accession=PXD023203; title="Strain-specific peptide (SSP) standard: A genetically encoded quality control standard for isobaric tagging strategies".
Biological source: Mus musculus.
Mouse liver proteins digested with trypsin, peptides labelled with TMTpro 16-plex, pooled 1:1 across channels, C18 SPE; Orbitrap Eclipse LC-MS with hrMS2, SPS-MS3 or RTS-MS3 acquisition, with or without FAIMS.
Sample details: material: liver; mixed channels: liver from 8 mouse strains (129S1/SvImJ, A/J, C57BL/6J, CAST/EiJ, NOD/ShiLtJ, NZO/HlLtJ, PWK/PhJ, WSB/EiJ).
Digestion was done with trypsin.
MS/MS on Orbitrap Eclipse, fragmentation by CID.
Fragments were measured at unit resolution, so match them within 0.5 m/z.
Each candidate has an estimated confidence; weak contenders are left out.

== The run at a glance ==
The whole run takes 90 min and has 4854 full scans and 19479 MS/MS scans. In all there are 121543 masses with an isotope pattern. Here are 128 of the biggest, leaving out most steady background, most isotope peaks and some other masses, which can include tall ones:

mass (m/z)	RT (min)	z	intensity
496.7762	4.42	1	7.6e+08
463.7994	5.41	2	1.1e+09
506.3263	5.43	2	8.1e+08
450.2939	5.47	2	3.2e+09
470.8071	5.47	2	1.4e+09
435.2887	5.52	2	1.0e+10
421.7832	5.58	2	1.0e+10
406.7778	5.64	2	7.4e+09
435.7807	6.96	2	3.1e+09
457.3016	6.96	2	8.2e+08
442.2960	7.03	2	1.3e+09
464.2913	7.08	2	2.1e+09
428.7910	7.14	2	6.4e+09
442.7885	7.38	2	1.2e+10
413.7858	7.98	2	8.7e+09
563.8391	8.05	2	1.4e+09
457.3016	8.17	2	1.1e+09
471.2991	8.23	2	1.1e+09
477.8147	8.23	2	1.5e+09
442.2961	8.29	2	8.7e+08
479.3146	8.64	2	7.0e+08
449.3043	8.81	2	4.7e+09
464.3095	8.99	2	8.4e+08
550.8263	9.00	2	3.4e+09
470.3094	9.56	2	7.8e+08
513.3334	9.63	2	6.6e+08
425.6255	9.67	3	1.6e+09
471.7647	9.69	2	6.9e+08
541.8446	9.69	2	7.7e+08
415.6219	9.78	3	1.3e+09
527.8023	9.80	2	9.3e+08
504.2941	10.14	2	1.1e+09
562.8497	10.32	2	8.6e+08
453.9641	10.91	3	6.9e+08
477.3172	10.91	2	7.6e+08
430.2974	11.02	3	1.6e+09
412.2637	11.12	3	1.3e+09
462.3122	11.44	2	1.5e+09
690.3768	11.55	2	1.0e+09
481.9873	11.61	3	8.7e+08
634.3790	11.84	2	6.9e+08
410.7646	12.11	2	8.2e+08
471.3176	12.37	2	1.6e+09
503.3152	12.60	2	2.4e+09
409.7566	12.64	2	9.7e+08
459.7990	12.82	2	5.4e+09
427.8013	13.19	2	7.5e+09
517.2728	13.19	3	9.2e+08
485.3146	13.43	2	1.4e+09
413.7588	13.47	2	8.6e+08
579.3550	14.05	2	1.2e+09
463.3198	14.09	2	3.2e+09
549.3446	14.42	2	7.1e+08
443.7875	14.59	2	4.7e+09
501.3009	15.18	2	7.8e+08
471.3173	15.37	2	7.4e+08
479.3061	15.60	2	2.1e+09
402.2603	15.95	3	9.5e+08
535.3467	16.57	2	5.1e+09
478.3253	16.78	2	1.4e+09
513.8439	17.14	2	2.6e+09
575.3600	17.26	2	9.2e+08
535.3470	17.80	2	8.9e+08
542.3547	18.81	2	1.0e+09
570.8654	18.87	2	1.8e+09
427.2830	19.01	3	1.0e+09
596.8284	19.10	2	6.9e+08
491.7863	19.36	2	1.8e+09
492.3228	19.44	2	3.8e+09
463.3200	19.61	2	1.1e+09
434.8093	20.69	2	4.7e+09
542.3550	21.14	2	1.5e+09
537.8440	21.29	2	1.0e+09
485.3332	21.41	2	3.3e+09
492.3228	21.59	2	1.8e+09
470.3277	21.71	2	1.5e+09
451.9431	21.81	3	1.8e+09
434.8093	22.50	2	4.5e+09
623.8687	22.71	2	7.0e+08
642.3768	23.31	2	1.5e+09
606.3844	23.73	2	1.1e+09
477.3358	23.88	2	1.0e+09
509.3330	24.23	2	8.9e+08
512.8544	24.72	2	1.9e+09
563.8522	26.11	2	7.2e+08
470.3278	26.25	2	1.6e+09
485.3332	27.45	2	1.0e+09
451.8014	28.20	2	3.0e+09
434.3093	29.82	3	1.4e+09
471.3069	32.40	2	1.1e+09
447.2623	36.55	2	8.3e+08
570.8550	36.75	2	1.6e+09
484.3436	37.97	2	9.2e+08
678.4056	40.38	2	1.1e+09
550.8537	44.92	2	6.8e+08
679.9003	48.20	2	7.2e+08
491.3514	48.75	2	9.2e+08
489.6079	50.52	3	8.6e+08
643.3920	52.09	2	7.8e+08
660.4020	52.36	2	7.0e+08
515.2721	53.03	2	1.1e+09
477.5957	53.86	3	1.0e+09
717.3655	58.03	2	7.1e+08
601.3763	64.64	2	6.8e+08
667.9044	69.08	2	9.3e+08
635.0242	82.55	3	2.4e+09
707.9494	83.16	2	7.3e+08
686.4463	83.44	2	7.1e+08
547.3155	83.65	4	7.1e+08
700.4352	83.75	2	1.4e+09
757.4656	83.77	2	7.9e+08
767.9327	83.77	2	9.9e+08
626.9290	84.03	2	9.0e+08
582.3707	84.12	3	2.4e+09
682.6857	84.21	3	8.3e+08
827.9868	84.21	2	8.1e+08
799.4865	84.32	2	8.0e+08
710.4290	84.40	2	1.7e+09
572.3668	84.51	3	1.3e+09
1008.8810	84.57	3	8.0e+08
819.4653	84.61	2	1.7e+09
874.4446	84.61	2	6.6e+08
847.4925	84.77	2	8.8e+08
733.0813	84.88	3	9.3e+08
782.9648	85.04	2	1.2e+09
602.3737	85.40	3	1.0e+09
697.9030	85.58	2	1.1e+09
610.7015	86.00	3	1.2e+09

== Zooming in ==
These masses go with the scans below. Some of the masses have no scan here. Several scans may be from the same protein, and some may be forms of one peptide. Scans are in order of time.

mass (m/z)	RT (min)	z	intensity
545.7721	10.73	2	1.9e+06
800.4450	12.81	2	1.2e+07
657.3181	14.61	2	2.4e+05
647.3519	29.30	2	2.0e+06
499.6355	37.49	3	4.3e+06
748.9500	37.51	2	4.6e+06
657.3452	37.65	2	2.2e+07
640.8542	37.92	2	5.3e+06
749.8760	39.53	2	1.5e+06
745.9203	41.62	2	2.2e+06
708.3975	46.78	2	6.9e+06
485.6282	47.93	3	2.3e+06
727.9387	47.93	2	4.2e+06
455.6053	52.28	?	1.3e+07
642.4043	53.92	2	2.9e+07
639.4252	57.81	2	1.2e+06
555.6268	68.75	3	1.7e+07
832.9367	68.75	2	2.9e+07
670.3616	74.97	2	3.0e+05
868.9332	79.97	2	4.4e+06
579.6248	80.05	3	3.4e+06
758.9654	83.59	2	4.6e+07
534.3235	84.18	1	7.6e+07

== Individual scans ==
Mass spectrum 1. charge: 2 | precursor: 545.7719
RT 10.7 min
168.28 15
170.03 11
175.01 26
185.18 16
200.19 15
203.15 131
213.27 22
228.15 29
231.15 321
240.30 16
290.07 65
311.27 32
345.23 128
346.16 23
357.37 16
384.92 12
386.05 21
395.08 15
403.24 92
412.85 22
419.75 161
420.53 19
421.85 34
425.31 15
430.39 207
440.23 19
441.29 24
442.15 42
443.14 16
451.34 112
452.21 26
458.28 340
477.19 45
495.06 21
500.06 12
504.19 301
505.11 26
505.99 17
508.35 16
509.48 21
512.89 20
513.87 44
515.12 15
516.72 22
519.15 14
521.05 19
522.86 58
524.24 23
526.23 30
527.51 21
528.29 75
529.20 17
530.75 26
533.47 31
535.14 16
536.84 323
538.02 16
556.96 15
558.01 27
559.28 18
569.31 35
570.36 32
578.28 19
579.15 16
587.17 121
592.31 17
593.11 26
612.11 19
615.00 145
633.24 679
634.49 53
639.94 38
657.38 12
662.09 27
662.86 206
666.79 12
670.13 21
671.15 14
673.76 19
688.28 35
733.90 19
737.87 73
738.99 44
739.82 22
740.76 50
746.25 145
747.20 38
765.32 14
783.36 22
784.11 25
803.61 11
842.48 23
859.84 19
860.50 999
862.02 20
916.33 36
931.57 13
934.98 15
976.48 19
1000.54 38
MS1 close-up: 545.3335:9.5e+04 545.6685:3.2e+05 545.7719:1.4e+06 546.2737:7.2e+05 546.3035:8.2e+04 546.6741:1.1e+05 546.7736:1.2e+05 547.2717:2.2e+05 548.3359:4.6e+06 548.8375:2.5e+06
Proposed peptide: TENIETIDR, 99%
Peak assignments: 175.01 -> y1; 203.15 -> a2; 231.15 -> b2; 290.07 -> y2; 345.23 -> b3; 403.24 -> y3; 441.29 -> b4-NH3; 458.28 -> b4; 504.19 -> y4; 505.11 -> y4 iso1; 536.84 -> prec-H2O(2+); 569.31 -> b5-H2O; 587.17 -> b5; 633.24 -> y5; 688.28 -> b6; 746.25 -> y6; 747.20 -> y6 iso1; 783.36 -> b7-H2O; 842.48 -> y7-H2O; 860.50 -> y7; 916.33 -> b8

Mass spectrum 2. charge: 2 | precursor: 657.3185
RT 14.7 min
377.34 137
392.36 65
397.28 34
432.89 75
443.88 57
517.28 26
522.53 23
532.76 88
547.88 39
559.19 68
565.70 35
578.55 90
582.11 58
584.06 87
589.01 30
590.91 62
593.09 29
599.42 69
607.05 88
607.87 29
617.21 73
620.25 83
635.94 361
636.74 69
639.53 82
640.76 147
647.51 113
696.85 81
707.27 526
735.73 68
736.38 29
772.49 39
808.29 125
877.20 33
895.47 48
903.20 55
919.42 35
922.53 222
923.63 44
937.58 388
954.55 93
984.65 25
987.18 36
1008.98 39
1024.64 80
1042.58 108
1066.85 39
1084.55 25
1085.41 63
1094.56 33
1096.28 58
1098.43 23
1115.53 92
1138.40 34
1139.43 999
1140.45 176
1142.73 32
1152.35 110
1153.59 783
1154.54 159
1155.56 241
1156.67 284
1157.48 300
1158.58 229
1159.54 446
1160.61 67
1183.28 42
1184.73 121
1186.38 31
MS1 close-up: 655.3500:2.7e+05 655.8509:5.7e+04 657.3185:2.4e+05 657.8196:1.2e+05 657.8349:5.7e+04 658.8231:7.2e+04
Proposed peptide: [TMTpro]-SWETESDR, 99%
Peak assignments: 377.34 -> y3; 392.36 -> b1; 578.55 -> b2; 607.05 -> y5; 607.87 -> y5 iso1; 707.27 -> b3; 736.38 -> y6; 808.29 -> b4; 919.42 -> b5-H2O; 922.53 -> y7; 923.63 -> y7 iso1; 937.58 -> b5; 1024.64 -> b6; 1139.43 -> b7; 1140.45 -> b7 iso1

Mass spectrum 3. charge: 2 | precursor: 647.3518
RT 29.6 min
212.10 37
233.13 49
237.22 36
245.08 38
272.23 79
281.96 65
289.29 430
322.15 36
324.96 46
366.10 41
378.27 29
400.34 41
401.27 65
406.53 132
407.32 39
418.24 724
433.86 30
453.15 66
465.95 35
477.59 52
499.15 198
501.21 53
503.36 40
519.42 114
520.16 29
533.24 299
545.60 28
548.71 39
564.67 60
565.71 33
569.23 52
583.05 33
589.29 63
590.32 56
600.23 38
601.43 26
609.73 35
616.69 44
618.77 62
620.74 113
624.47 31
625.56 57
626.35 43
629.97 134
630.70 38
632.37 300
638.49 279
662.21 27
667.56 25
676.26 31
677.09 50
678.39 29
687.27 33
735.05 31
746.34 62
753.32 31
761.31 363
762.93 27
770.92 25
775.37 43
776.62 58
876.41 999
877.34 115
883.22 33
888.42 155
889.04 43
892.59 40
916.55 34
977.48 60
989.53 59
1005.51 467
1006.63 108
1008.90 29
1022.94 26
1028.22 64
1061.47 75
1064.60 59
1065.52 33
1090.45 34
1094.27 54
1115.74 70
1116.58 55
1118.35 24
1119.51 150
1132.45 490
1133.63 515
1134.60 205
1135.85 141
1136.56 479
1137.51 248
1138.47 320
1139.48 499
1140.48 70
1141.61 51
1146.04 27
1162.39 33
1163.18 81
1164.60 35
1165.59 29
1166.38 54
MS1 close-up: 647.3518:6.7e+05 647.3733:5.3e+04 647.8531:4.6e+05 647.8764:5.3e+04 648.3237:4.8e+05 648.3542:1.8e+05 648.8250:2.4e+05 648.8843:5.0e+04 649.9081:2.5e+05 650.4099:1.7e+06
Proposed peptide: [TMTpro]-TILEDENR, 99%
Peak assignments: 289.29 -> y2; 378.27 -> a1; 406.53 -> b1; 418.24 -> y3; 501.21 -> b2-H2O; 519.42 -> b2; 533.24 -> y4; 632.37 -> b3; 638.49 -> prec-H2O(2+); 662.21 -> y5; 761.31 -> b4; 775.37 -> y6; 876.41 -> b5; 877.34 -> b5 iso1; 888.42 -> y7; 1005.51 -> b6; 1006.63 -> b6 iso1; 1119.51 -> b7

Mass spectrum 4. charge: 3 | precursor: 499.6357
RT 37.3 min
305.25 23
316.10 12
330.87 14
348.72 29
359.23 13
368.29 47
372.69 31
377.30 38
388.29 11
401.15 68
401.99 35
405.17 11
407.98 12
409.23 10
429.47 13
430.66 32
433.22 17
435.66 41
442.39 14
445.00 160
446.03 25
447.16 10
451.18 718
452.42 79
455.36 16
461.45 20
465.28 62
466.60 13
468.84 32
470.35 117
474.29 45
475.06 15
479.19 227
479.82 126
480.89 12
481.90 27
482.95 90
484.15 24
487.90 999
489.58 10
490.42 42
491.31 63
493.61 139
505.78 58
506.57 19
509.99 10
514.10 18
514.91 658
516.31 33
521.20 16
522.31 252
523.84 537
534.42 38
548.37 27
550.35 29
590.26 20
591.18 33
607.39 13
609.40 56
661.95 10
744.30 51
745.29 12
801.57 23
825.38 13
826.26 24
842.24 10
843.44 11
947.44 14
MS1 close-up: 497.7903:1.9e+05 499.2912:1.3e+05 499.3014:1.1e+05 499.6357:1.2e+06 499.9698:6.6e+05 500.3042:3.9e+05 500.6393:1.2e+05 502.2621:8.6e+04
Proposed peptide: [TMTpro]-AASPLGSSAK[TMTpro], 99%
Peak assignments: 372.69 -> b5(2+); 377.30 -> y5(2+); 401.15 -> b6(2+); 445.00 -> b7(2+); 451.18 -> y1; 479.19 -> b8-H2O(2+); 487.90 -> b8(2+); 493.61 -> prec-H2O(3+); 514.91 -> b9-H2O(2+); 516.31 -> b3-H2O; 522.31 -> y2; 523.84 -> b9(2+); 534.42 -> b3; 609.40 -> y3; 744.30 -> b5; 745.29 -> b5 iso1; 801.57 -> b6

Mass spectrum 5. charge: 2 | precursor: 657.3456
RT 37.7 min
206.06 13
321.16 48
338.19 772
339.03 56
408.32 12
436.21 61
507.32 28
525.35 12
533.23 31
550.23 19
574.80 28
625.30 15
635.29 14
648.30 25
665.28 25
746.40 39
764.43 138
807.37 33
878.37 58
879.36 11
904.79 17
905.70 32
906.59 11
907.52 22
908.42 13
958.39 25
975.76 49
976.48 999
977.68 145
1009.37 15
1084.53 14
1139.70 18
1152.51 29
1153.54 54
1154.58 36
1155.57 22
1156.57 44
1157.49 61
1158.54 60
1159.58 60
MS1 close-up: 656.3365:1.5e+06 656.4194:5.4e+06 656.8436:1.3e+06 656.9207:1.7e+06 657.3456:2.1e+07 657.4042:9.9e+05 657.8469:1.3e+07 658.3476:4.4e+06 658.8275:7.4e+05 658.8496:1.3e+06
Proposed peptide: [TMTpro]-MAGTVPDYR, 99%
Peak assignments: 321.16 -> y2-NH3; 338.19 -> y2; 436.21 -> b1; 507.32 -> b2; 533.23 -> y4-NH3; 665.28 -> b4; 746.40 -> b5-H2O; 764.43 -> b5; 807.37 -> y7; 878.37 -> y8; 879.36 -> y8 iso1; 958.39 -> b7-H2O; 976.48 -> b7

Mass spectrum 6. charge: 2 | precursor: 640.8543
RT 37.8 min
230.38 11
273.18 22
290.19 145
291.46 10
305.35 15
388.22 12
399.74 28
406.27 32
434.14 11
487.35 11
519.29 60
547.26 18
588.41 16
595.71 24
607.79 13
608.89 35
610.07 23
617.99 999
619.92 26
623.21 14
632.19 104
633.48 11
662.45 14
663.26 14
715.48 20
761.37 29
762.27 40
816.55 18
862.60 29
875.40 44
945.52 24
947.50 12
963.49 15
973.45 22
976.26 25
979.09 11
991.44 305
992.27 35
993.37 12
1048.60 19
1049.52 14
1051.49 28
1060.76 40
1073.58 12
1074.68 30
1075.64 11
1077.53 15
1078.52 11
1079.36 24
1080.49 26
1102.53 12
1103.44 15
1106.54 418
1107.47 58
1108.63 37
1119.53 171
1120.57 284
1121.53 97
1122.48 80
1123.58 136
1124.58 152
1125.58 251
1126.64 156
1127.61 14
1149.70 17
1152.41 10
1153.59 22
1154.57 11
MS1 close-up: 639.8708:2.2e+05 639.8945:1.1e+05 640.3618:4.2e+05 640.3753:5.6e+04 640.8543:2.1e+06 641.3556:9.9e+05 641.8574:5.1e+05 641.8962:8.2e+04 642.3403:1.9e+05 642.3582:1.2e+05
Proposed peptide: [TMTpro]-TILT[Formyl]TEDR, 50% or [TMTpro]-TILTT[Formyl]EDR, 35%
Peak assignments for the first candidate: 273.18 -> y2-NH3; 290.19 -> y2; 406.27 -> b1; 519.29 -> b2; 761.37 -> b4; 762.27 -> y6; 862.60 -> b5; 875.40 -> y7; 973.45 -> b6-H2O; 991.44 -> b6; 992.27 -> b6 iso1; 1106.54 -> b7; 1107.47 -> b7 iso1

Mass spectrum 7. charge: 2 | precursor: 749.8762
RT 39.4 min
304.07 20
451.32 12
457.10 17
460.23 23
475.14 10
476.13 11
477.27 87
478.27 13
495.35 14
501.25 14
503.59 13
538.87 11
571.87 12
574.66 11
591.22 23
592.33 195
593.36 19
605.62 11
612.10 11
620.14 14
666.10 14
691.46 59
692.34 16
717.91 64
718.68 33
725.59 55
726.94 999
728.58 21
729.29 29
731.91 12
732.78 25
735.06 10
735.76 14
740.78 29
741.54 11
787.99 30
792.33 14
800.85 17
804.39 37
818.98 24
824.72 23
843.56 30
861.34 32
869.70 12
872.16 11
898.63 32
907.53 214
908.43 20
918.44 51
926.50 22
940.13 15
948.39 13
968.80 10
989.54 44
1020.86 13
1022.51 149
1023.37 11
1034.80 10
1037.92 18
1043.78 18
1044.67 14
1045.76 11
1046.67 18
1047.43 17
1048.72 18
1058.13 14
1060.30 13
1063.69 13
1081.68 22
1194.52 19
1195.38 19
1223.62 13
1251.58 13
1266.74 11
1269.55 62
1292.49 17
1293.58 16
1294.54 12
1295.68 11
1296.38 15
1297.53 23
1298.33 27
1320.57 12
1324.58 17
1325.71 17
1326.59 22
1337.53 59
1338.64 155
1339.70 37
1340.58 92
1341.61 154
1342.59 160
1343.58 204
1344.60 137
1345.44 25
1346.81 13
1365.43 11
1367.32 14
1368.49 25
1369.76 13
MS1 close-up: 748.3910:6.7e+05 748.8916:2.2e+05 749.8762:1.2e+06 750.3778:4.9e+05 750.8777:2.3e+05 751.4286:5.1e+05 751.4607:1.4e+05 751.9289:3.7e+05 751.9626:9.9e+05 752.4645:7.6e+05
Proposed peptide: [TMTpro]-GDDVINAS[Formyl]GYR, 80%
Peak assignments: 460.23 -> b2-NH3; 477.27 -> b2; 478.27 -> b2 iso1; 592.33 -> b3; 593.36 -> b3 iso1; 691.46 -> b4; 692.34 -> b4 iso1; 804.39 -> b5; 907.53 -> y8; 908.43 -> y8 iso1; 918.44 -> b6; 989.54 -> b7; 1022.51 -> y9; 1023.37 -> y9 iso1

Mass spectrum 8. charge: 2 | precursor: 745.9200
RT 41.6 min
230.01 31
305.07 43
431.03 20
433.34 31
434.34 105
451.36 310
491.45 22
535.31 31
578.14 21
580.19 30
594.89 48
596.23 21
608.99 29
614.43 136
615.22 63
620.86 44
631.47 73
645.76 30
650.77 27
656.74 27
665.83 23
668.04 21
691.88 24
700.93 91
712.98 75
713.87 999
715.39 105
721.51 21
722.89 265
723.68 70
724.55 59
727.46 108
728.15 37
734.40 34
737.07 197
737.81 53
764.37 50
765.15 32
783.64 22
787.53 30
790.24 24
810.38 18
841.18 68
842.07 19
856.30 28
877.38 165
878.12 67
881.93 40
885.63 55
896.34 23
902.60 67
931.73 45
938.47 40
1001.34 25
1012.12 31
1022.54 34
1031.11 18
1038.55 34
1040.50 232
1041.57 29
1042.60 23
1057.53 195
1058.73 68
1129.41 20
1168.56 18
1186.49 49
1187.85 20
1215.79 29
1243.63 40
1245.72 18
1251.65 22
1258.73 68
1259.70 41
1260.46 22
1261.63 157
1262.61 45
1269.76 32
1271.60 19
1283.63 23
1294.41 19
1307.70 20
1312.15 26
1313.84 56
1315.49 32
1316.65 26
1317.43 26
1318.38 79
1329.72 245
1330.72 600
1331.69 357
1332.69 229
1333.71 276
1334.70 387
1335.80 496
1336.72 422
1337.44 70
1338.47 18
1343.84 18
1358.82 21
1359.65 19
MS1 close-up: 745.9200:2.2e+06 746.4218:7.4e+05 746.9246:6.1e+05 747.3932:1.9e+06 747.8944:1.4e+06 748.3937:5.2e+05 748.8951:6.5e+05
Proposed peptide: [TMTpro]-ETS[Formyl]NLYK[TMTpro], 40%
Peak assignments: 433.34 -> y1-H2O; 434.34 -> b1; 451.36 -> y1; 535.31 -> b2; 614.43 -> y2; 727.46 -> y3; 737.07 -> prec-H2O(2+); 764.37 -> b4; 877.38 -> b5; 938.47 -> y5-H2O; 1022.54 -> b6-H2O; 1040.50 -> b6; 1041.57 -> b6 iso1; 1057.53 -> y6

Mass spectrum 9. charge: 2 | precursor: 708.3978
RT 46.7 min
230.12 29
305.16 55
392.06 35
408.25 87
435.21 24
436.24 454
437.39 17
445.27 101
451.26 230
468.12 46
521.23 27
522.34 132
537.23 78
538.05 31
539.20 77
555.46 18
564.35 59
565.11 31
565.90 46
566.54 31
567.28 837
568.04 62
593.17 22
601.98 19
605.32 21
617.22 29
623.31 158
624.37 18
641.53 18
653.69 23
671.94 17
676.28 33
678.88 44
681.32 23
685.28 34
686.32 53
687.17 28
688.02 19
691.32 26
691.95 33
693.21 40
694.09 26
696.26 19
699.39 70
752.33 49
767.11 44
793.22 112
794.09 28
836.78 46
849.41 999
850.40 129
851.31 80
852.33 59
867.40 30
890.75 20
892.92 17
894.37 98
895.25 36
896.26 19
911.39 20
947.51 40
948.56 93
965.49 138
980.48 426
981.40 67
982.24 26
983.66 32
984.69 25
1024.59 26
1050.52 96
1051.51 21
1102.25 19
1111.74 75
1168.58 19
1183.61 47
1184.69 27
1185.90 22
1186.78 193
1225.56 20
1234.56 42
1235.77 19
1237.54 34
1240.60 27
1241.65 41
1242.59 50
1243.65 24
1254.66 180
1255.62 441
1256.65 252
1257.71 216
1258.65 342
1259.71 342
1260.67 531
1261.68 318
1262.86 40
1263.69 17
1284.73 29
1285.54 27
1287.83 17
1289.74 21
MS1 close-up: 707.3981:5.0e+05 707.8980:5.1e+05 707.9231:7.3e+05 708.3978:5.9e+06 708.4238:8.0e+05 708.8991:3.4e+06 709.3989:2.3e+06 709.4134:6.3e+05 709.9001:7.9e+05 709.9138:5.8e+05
Proposed peptide: [TMTpro]-MMPETAK[TMTpro], 99%
Peak assignments: 408.25 -> a1; 436.24 -> b1; 437.39 -> b1 iso1; 451.26 -> y1; 522.34 -> y2; 539.20 -> a2; 567.28 -> b2; 605.32 -> y3-H2O; 623.31 -> y3; 624.37 -> y3 iso1; 752.33 -> y4; 793.22 -> b4; 794.09 -> b4 iso1; 849.41 -> y5; 850.40 -> y5 iso1; 894.37 -> b5; 895.25 -> b5 iso1; 947.51 -> b6-H2O; 965.49 -> b6; 980.48 -> y6; 981.40 -> y6 iso1

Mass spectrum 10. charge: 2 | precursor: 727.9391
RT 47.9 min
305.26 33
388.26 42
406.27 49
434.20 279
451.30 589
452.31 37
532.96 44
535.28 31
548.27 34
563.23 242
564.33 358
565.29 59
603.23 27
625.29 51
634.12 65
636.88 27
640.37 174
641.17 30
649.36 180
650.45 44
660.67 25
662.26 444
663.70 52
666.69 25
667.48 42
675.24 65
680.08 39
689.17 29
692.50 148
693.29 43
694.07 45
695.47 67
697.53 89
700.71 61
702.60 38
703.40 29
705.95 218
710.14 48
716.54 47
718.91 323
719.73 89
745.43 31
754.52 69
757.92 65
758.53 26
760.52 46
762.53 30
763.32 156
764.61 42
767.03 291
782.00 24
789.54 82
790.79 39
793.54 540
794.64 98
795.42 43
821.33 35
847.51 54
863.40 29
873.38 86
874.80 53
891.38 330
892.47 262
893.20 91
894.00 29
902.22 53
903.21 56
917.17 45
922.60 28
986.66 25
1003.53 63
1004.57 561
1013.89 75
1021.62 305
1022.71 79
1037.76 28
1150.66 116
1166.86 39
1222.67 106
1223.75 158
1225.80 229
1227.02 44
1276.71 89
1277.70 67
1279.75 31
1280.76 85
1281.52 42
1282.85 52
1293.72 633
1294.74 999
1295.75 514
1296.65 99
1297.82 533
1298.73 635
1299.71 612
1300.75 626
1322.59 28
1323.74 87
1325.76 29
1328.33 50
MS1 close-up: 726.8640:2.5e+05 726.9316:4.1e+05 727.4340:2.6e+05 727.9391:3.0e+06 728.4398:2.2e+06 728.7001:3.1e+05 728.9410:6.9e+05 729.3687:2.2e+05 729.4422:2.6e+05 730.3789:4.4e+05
Proposed peptide: [TMTpro]-EEVTQLK[TMTpro], 99%
Peak assignments: 406.27 -> a1; 434.20 -> b1; 451.30 -> y1; 452.31 -> y1 iso1; 535.28 -> a2; 563.23 -> b2; 564.33 -> y2; 565.29 -> y2 iso1; 662.26 -> b3; 692.50 -> y3; 718.91 -> prec-H2O(2+); 745.43 -> b4-H2O; 763.32 -> b4; 793.54 -> y4; 794.64 -> y4 iso1; 863.40 -> a5; 873.38 -> b5-H2O; 891.38 -> b5; 892.47 -> y5; 1003.53 -> y6-H2O; 1004.57 -> b6; 1021.62 -> y6; 1022.71 -> y6 iso1

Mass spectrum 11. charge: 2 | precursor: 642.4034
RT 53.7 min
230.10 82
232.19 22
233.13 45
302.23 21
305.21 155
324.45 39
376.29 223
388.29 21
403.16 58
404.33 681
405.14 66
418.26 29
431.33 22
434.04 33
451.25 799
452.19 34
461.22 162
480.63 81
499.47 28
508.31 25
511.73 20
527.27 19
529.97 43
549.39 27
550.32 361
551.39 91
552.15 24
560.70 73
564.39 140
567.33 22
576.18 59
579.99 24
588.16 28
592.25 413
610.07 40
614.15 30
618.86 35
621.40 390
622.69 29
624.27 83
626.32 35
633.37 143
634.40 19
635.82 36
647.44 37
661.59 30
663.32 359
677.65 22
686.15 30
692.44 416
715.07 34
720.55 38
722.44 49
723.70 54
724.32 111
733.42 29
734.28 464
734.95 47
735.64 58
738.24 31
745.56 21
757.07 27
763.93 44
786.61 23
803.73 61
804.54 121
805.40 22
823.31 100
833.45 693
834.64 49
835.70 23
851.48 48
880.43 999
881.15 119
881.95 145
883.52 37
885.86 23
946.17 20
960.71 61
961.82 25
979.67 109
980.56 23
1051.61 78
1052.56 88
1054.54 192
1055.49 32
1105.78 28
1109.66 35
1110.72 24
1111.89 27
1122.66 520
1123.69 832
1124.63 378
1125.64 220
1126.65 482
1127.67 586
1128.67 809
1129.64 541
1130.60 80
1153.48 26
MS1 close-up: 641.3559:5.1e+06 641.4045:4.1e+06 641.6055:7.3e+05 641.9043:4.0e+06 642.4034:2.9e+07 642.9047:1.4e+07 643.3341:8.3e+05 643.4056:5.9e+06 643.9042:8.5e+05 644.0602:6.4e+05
Proposed peptide: [TMTpro]-VGMAAVK[TMTpro], 99%
Peak assignments: 376.29 -> a1; 404.33 -> b1; 405.14 -> b1 iso1; 451.25 -> y1; 452.19 -> y1 iso1; 461.22 -> b2; 550.32 -> y2; 551.39 -> y2 iso1; 564.39 -> a3; 592.25 -> b3; 621.40 -> y3; 633.37 -> prec-H2O(2+); 663.32 -> b4; 692.44 -> y4; 734.28 -> b5; 823.31 -> y5; 833.45 -> b6; 834.64 -> b6 iso1; 880.43 -> y6

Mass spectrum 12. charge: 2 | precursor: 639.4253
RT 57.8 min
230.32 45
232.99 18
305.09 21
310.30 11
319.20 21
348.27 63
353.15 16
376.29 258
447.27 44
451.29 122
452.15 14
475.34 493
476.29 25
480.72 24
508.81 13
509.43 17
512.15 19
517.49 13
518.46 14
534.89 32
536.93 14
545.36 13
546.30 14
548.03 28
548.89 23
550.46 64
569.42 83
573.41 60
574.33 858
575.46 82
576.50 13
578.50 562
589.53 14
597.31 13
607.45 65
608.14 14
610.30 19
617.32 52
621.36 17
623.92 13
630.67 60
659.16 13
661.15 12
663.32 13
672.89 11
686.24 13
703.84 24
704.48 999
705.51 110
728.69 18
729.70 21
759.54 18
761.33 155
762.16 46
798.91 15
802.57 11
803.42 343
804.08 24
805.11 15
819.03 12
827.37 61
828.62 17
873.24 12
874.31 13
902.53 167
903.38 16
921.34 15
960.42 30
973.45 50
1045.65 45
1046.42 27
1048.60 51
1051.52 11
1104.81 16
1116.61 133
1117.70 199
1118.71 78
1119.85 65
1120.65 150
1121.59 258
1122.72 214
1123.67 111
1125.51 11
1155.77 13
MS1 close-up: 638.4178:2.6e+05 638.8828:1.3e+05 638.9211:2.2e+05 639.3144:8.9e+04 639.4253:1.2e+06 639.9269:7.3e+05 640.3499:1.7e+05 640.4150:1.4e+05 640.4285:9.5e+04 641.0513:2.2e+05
Proposed peptide: [TMTpro]-AVVPGVK[TMTpro], 99%
Peak assignments: 348.27 -> a1; 376.29 -> b1; 447.27 -> a2; 451.29 -> y1; 452.15 -> y1 iso1; 475.34 -> b2; 476.29 -> b2 iso1; 550.46 -> y2; 574.33 -> b3; 575.46 -> b3 iso1; 607.45 -> y3; 704.48 -> y4; 705.51 -> y4 iso1; 803.42 -> y5; 902.53 -> y6; 903.38 -> y6 iso1

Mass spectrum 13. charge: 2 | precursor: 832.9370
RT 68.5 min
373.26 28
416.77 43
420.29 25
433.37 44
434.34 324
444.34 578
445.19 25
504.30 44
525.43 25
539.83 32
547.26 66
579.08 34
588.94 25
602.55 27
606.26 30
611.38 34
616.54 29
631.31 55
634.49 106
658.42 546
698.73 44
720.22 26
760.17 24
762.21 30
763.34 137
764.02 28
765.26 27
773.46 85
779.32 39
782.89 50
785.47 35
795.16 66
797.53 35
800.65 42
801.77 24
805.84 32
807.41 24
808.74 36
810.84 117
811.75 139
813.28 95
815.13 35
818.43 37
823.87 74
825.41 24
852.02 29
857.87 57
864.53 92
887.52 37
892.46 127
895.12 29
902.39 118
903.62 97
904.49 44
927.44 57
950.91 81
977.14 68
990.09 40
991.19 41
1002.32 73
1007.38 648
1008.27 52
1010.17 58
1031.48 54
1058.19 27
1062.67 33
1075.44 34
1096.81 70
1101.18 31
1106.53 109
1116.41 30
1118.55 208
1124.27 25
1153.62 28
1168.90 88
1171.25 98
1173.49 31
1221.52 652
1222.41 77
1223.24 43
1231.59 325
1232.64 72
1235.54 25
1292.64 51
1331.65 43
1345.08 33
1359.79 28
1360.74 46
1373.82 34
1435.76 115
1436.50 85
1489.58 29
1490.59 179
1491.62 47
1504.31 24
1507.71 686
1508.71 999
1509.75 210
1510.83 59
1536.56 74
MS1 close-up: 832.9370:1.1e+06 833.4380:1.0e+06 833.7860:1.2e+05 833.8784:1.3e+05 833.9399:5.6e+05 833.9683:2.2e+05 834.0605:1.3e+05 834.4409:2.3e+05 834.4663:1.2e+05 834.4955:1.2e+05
Proposed peptide: [TMTpro]-ELSEEDVDAVVR, 99%
Peak assignments: 373.26 -> y3; 434.34 -> b1; 444.34 -> y4; 445.19 -> y4 iso1; 547.26 -> b2; 634.49 -> b3; 658.42 -> y6; 763.34 -> b4; 773.46 -> y7; 864.53 -> a5; 892.46 -> b5; 902.39 -> y8; 1007.38 -> b6; 1008.27 -> b6 iso1; 1031.48 -> y9; 1106.53 -> b7; 1118.55 -> y10; 1221.52 -> b8; 1222.41 -> b8 iso1; 1231.59 -> y11; 1232.64 -> y11 iso1; 1292.64 -> b9; 1490.59 -> b11; 1491.62 -> b11 iso1

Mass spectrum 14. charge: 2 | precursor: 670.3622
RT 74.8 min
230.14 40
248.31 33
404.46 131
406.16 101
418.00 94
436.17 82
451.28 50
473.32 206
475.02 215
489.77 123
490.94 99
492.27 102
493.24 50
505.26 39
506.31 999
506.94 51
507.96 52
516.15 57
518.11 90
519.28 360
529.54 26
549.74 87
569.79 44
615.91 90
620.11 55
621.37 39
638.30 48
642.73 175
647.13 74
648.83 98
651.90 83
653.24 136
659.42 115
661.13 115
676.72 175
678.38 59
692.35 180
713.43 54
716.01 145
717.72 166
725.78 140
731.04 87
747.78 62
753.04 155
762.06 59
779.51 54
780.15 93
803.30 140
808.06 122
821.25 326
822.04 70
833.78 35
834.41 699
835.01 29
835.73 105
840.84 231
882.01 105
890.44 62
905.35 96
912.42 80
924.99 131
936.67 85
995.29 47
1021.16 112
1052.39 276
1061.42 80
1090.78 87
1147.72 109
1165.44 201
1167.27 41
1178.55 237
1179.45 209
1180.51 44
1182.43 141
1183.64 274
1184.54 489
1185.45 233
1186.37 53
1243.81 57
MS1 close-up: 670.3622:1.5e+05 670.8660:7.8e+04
Proposed peptide: [TMTpro]-VDEADAFLR, 99%
Peak assignments: 506.31 -> y4; 519.28 -> b2; 621.37 -> y5; 692.35 -> y6; 821.25 -> y7; 834.41 -> b5; 905.35 -> b6; 1052.39 -> b7; 1165.44 -> b8

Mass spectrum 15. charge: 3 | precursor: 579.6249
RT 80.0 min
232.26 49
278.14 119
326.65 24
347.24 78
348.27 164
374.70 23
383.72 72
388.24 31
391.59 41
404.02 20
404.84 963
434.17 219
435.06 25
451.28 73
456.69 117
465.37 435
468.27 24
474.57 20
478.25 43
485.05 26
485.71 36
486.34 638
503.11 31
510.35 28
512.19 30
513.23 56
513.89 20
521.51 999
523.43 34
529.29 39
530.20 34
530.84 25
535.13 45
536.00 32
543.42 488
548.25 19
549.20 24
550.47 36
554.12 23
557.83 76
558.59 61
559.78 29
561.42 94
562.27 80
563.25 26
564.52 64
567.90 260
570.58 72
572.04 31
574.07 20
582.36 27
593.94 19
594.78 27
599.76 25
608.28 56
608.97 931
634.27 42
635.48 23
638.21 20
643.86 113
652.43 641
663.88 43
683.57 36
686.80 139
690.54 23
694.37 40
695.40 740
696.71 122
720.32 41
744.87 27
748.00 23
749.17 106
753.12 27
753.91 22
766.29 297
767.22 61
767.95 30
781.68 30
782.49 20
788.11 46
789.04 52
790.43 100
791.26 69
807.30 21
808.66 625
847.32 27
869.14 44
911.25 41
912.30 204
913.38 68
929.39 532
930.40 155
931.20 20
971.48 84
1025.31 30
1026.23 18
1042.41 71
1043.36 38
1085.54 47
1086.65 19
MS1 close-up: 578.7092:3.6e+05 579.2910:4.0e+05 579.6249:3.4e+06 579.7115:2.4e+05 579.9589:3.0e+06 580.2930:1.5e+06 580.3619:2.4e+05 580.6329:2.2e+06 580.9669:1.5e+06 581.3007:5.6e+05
Proposed peptide: [TMTpro]-YNIIYNMSSDGR, 99%
Peak assignments: 232.26 -> y2; 347.24 -> y3; 348.27 -> b3(2+); 404.84 -> b4(2+); 434.17 -> y4; 435.06 -> y4 iso1; 465.37 -> y8(2+); 468.27 -> b1; 486.34 -> b5(2+); 521.51 -> y9(2+) or y5; 543.42 -> b6(2+); 582.36 -> b2; 608.97 -> b7(2+); 652.43 -> b8(2+) or y6; 686.80 -> b9-H2O(2+); 695.40 -> b3; 766.29 -> y7; 767.22 -> y7 iso1; 790.43 -> b4-H2O; 808.66 -> b4; 912.30 -> y8-NH3; 913.38 -> y8-NH3 iso1; 929.39 -> y8; 930.40 -> y8 iso1; 971.48 -> b5; 1042.41 -> y9; 1043.36 -> y9 iso1; 1085.54 -> b6; 1086.65 -> b6 iso1

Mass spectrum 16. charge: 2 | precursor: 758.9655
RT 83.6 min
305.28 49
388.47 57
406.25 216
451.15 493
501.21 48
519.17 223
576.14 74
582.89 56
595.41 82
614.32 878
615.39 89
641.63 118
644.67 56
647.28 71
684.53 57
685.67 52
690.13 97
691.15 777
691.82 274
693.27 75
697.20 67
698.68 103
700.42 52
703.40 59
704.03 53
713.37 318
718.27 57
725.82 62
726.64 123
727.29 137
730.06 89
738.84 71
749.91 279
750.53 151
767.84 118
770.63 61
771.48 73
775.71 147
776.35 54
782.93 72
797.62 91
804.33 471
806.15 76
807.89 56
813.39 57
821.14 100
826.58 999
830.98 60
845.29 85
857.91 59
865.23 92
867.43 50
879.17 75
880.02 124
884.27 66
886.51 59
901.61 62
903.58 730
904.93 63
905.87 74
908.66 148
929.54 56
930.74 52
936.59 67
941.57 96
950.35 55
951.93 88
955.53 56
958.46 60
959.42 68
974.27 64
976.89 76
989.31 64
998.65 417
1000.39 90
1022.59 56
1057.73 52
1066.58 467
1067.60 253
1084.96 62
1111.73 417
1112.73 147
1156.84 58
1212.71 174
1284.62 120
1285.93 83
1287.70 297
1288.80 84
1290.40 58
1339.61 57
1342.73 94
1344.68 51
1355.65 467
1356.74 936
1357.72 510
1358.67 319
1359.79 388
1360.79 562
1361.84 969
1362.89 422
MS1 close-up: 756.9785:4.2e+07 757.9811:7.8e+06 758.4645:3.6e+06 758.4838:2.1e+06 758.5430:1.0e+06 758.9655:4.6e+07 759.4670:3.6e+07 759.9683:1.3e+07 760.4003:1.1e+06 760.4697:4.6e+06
Proposed peptide: [TMTpro]-TLGDIVYK[TMTpro], 99%
Peak assignments: 406.25 -> b1; 451.15 -> y1; 501.21 -> b2-H2O; 519.17 -> b2; 614.32 -> y2; 615.39 -> y2 iso1; 691.15 -> b4; 713.37 -> y3; 749.91 -> prec-H2O(2+); 804.33 -> b5; 826.58 -> y4; 903.58 -> b6; 941.57 -> y5; 998.65 -> y6; 1066.58 -> b7; 1067.60 -> b7 iso1; 1111.73 -> y7; 1112.73 -> y7 iso1

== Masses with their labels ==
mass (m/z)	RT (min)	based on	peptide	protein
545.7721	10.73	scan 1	TENIETIDR	Sult3a1
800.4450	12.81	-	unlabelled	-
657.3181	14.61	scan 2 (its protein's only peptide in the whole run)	[TMTpro]-SWETESDR	Usp24 (rests on one peptide)
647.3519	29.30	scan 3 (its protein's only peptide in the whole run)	[TMTpro]-TILEDENR	Ldlr (rests on one peptide)
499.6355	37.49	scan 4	[TMTpro]-AASPLGSSAK[TMTpro]	a variant or close relative of Rrbp1
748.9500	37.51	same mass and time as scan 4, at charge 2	[TMTpro]-AASPLGSSAK[TMTpro]	a variant or close relative of Rrbp1
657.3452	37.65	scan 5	[TMTpro]-MAGTVPDYR	Gm4952
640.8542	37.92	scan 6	[TMTpro]-TILT[Formyl]TEDR (site uncertain)	Fmo5
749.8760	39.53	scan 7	[TMTpro]-GDDVINAS[Formyl]GYR (uncertain)	Acsm1, if the peptide is right
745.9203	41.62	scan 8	[TMTpro]-ETS[Formyl]NLYK[TMTpro] (only a guess)	Nipsnap1, if the peptide is right
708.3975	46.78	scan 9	[TMTpro]-MMPETAK[TMTpro]	Gm4952
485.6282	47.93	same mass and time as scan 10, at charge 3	[TMTpro]-EEVTQLK[TMTpro]	a variant or close relative of Rrbp1
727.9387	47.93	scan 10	[TMTpro]-EEVTQLK[TMTpro]	a variant or close relative of Rrbp1
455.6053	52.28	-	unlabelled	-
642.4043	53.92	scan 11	[TMTpro]-VGMAAVK[TMTpro]	Slc27a5
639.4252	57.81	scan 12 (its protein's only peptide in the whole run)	[TMTpro]-AVVPGVK[TMTpro]	Emc7 (rests on one peptide)
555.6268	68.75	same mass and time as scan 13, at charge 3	[TMTpro]-ELSEEDVDAVVR	Sult3a1
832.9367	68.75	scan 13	[TMTpro]-ELSEEDVDAVVR	Sult3a1
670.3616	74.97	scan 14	[TMTpro]-VDEADAFLR	Atad3a
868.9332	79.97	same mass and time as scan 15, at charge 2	[TMTpro]-YNIIYNMSSDGR	Cyp4a14
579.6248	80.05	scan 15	[TMTpro]-YNIIYNMSSDGR	Cyp4a14
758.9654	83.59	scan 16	[TMTpro]-TLGDIVYK[TMTpro]	Fabp1
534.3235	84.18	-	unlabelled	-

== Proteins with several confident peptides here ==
- Scans 1 and 13: 2 peptides of Amine sulfotransferase (Sult3a1, O35403). These scans cover residues 68-76 and 207-218 of its 293 residues.
- Scans 4 and 10: 2 peptides of Ribosome-binding protein 1 (Rrbp1, Q99PL5) or of its close relatives.
- Scans 5 and 9: 2 peptides of Glycine N-acyltransferase-like protein (Gm4952, Q5FW57). These scans cover residues 134-140 and 230-238 of its 296 residues.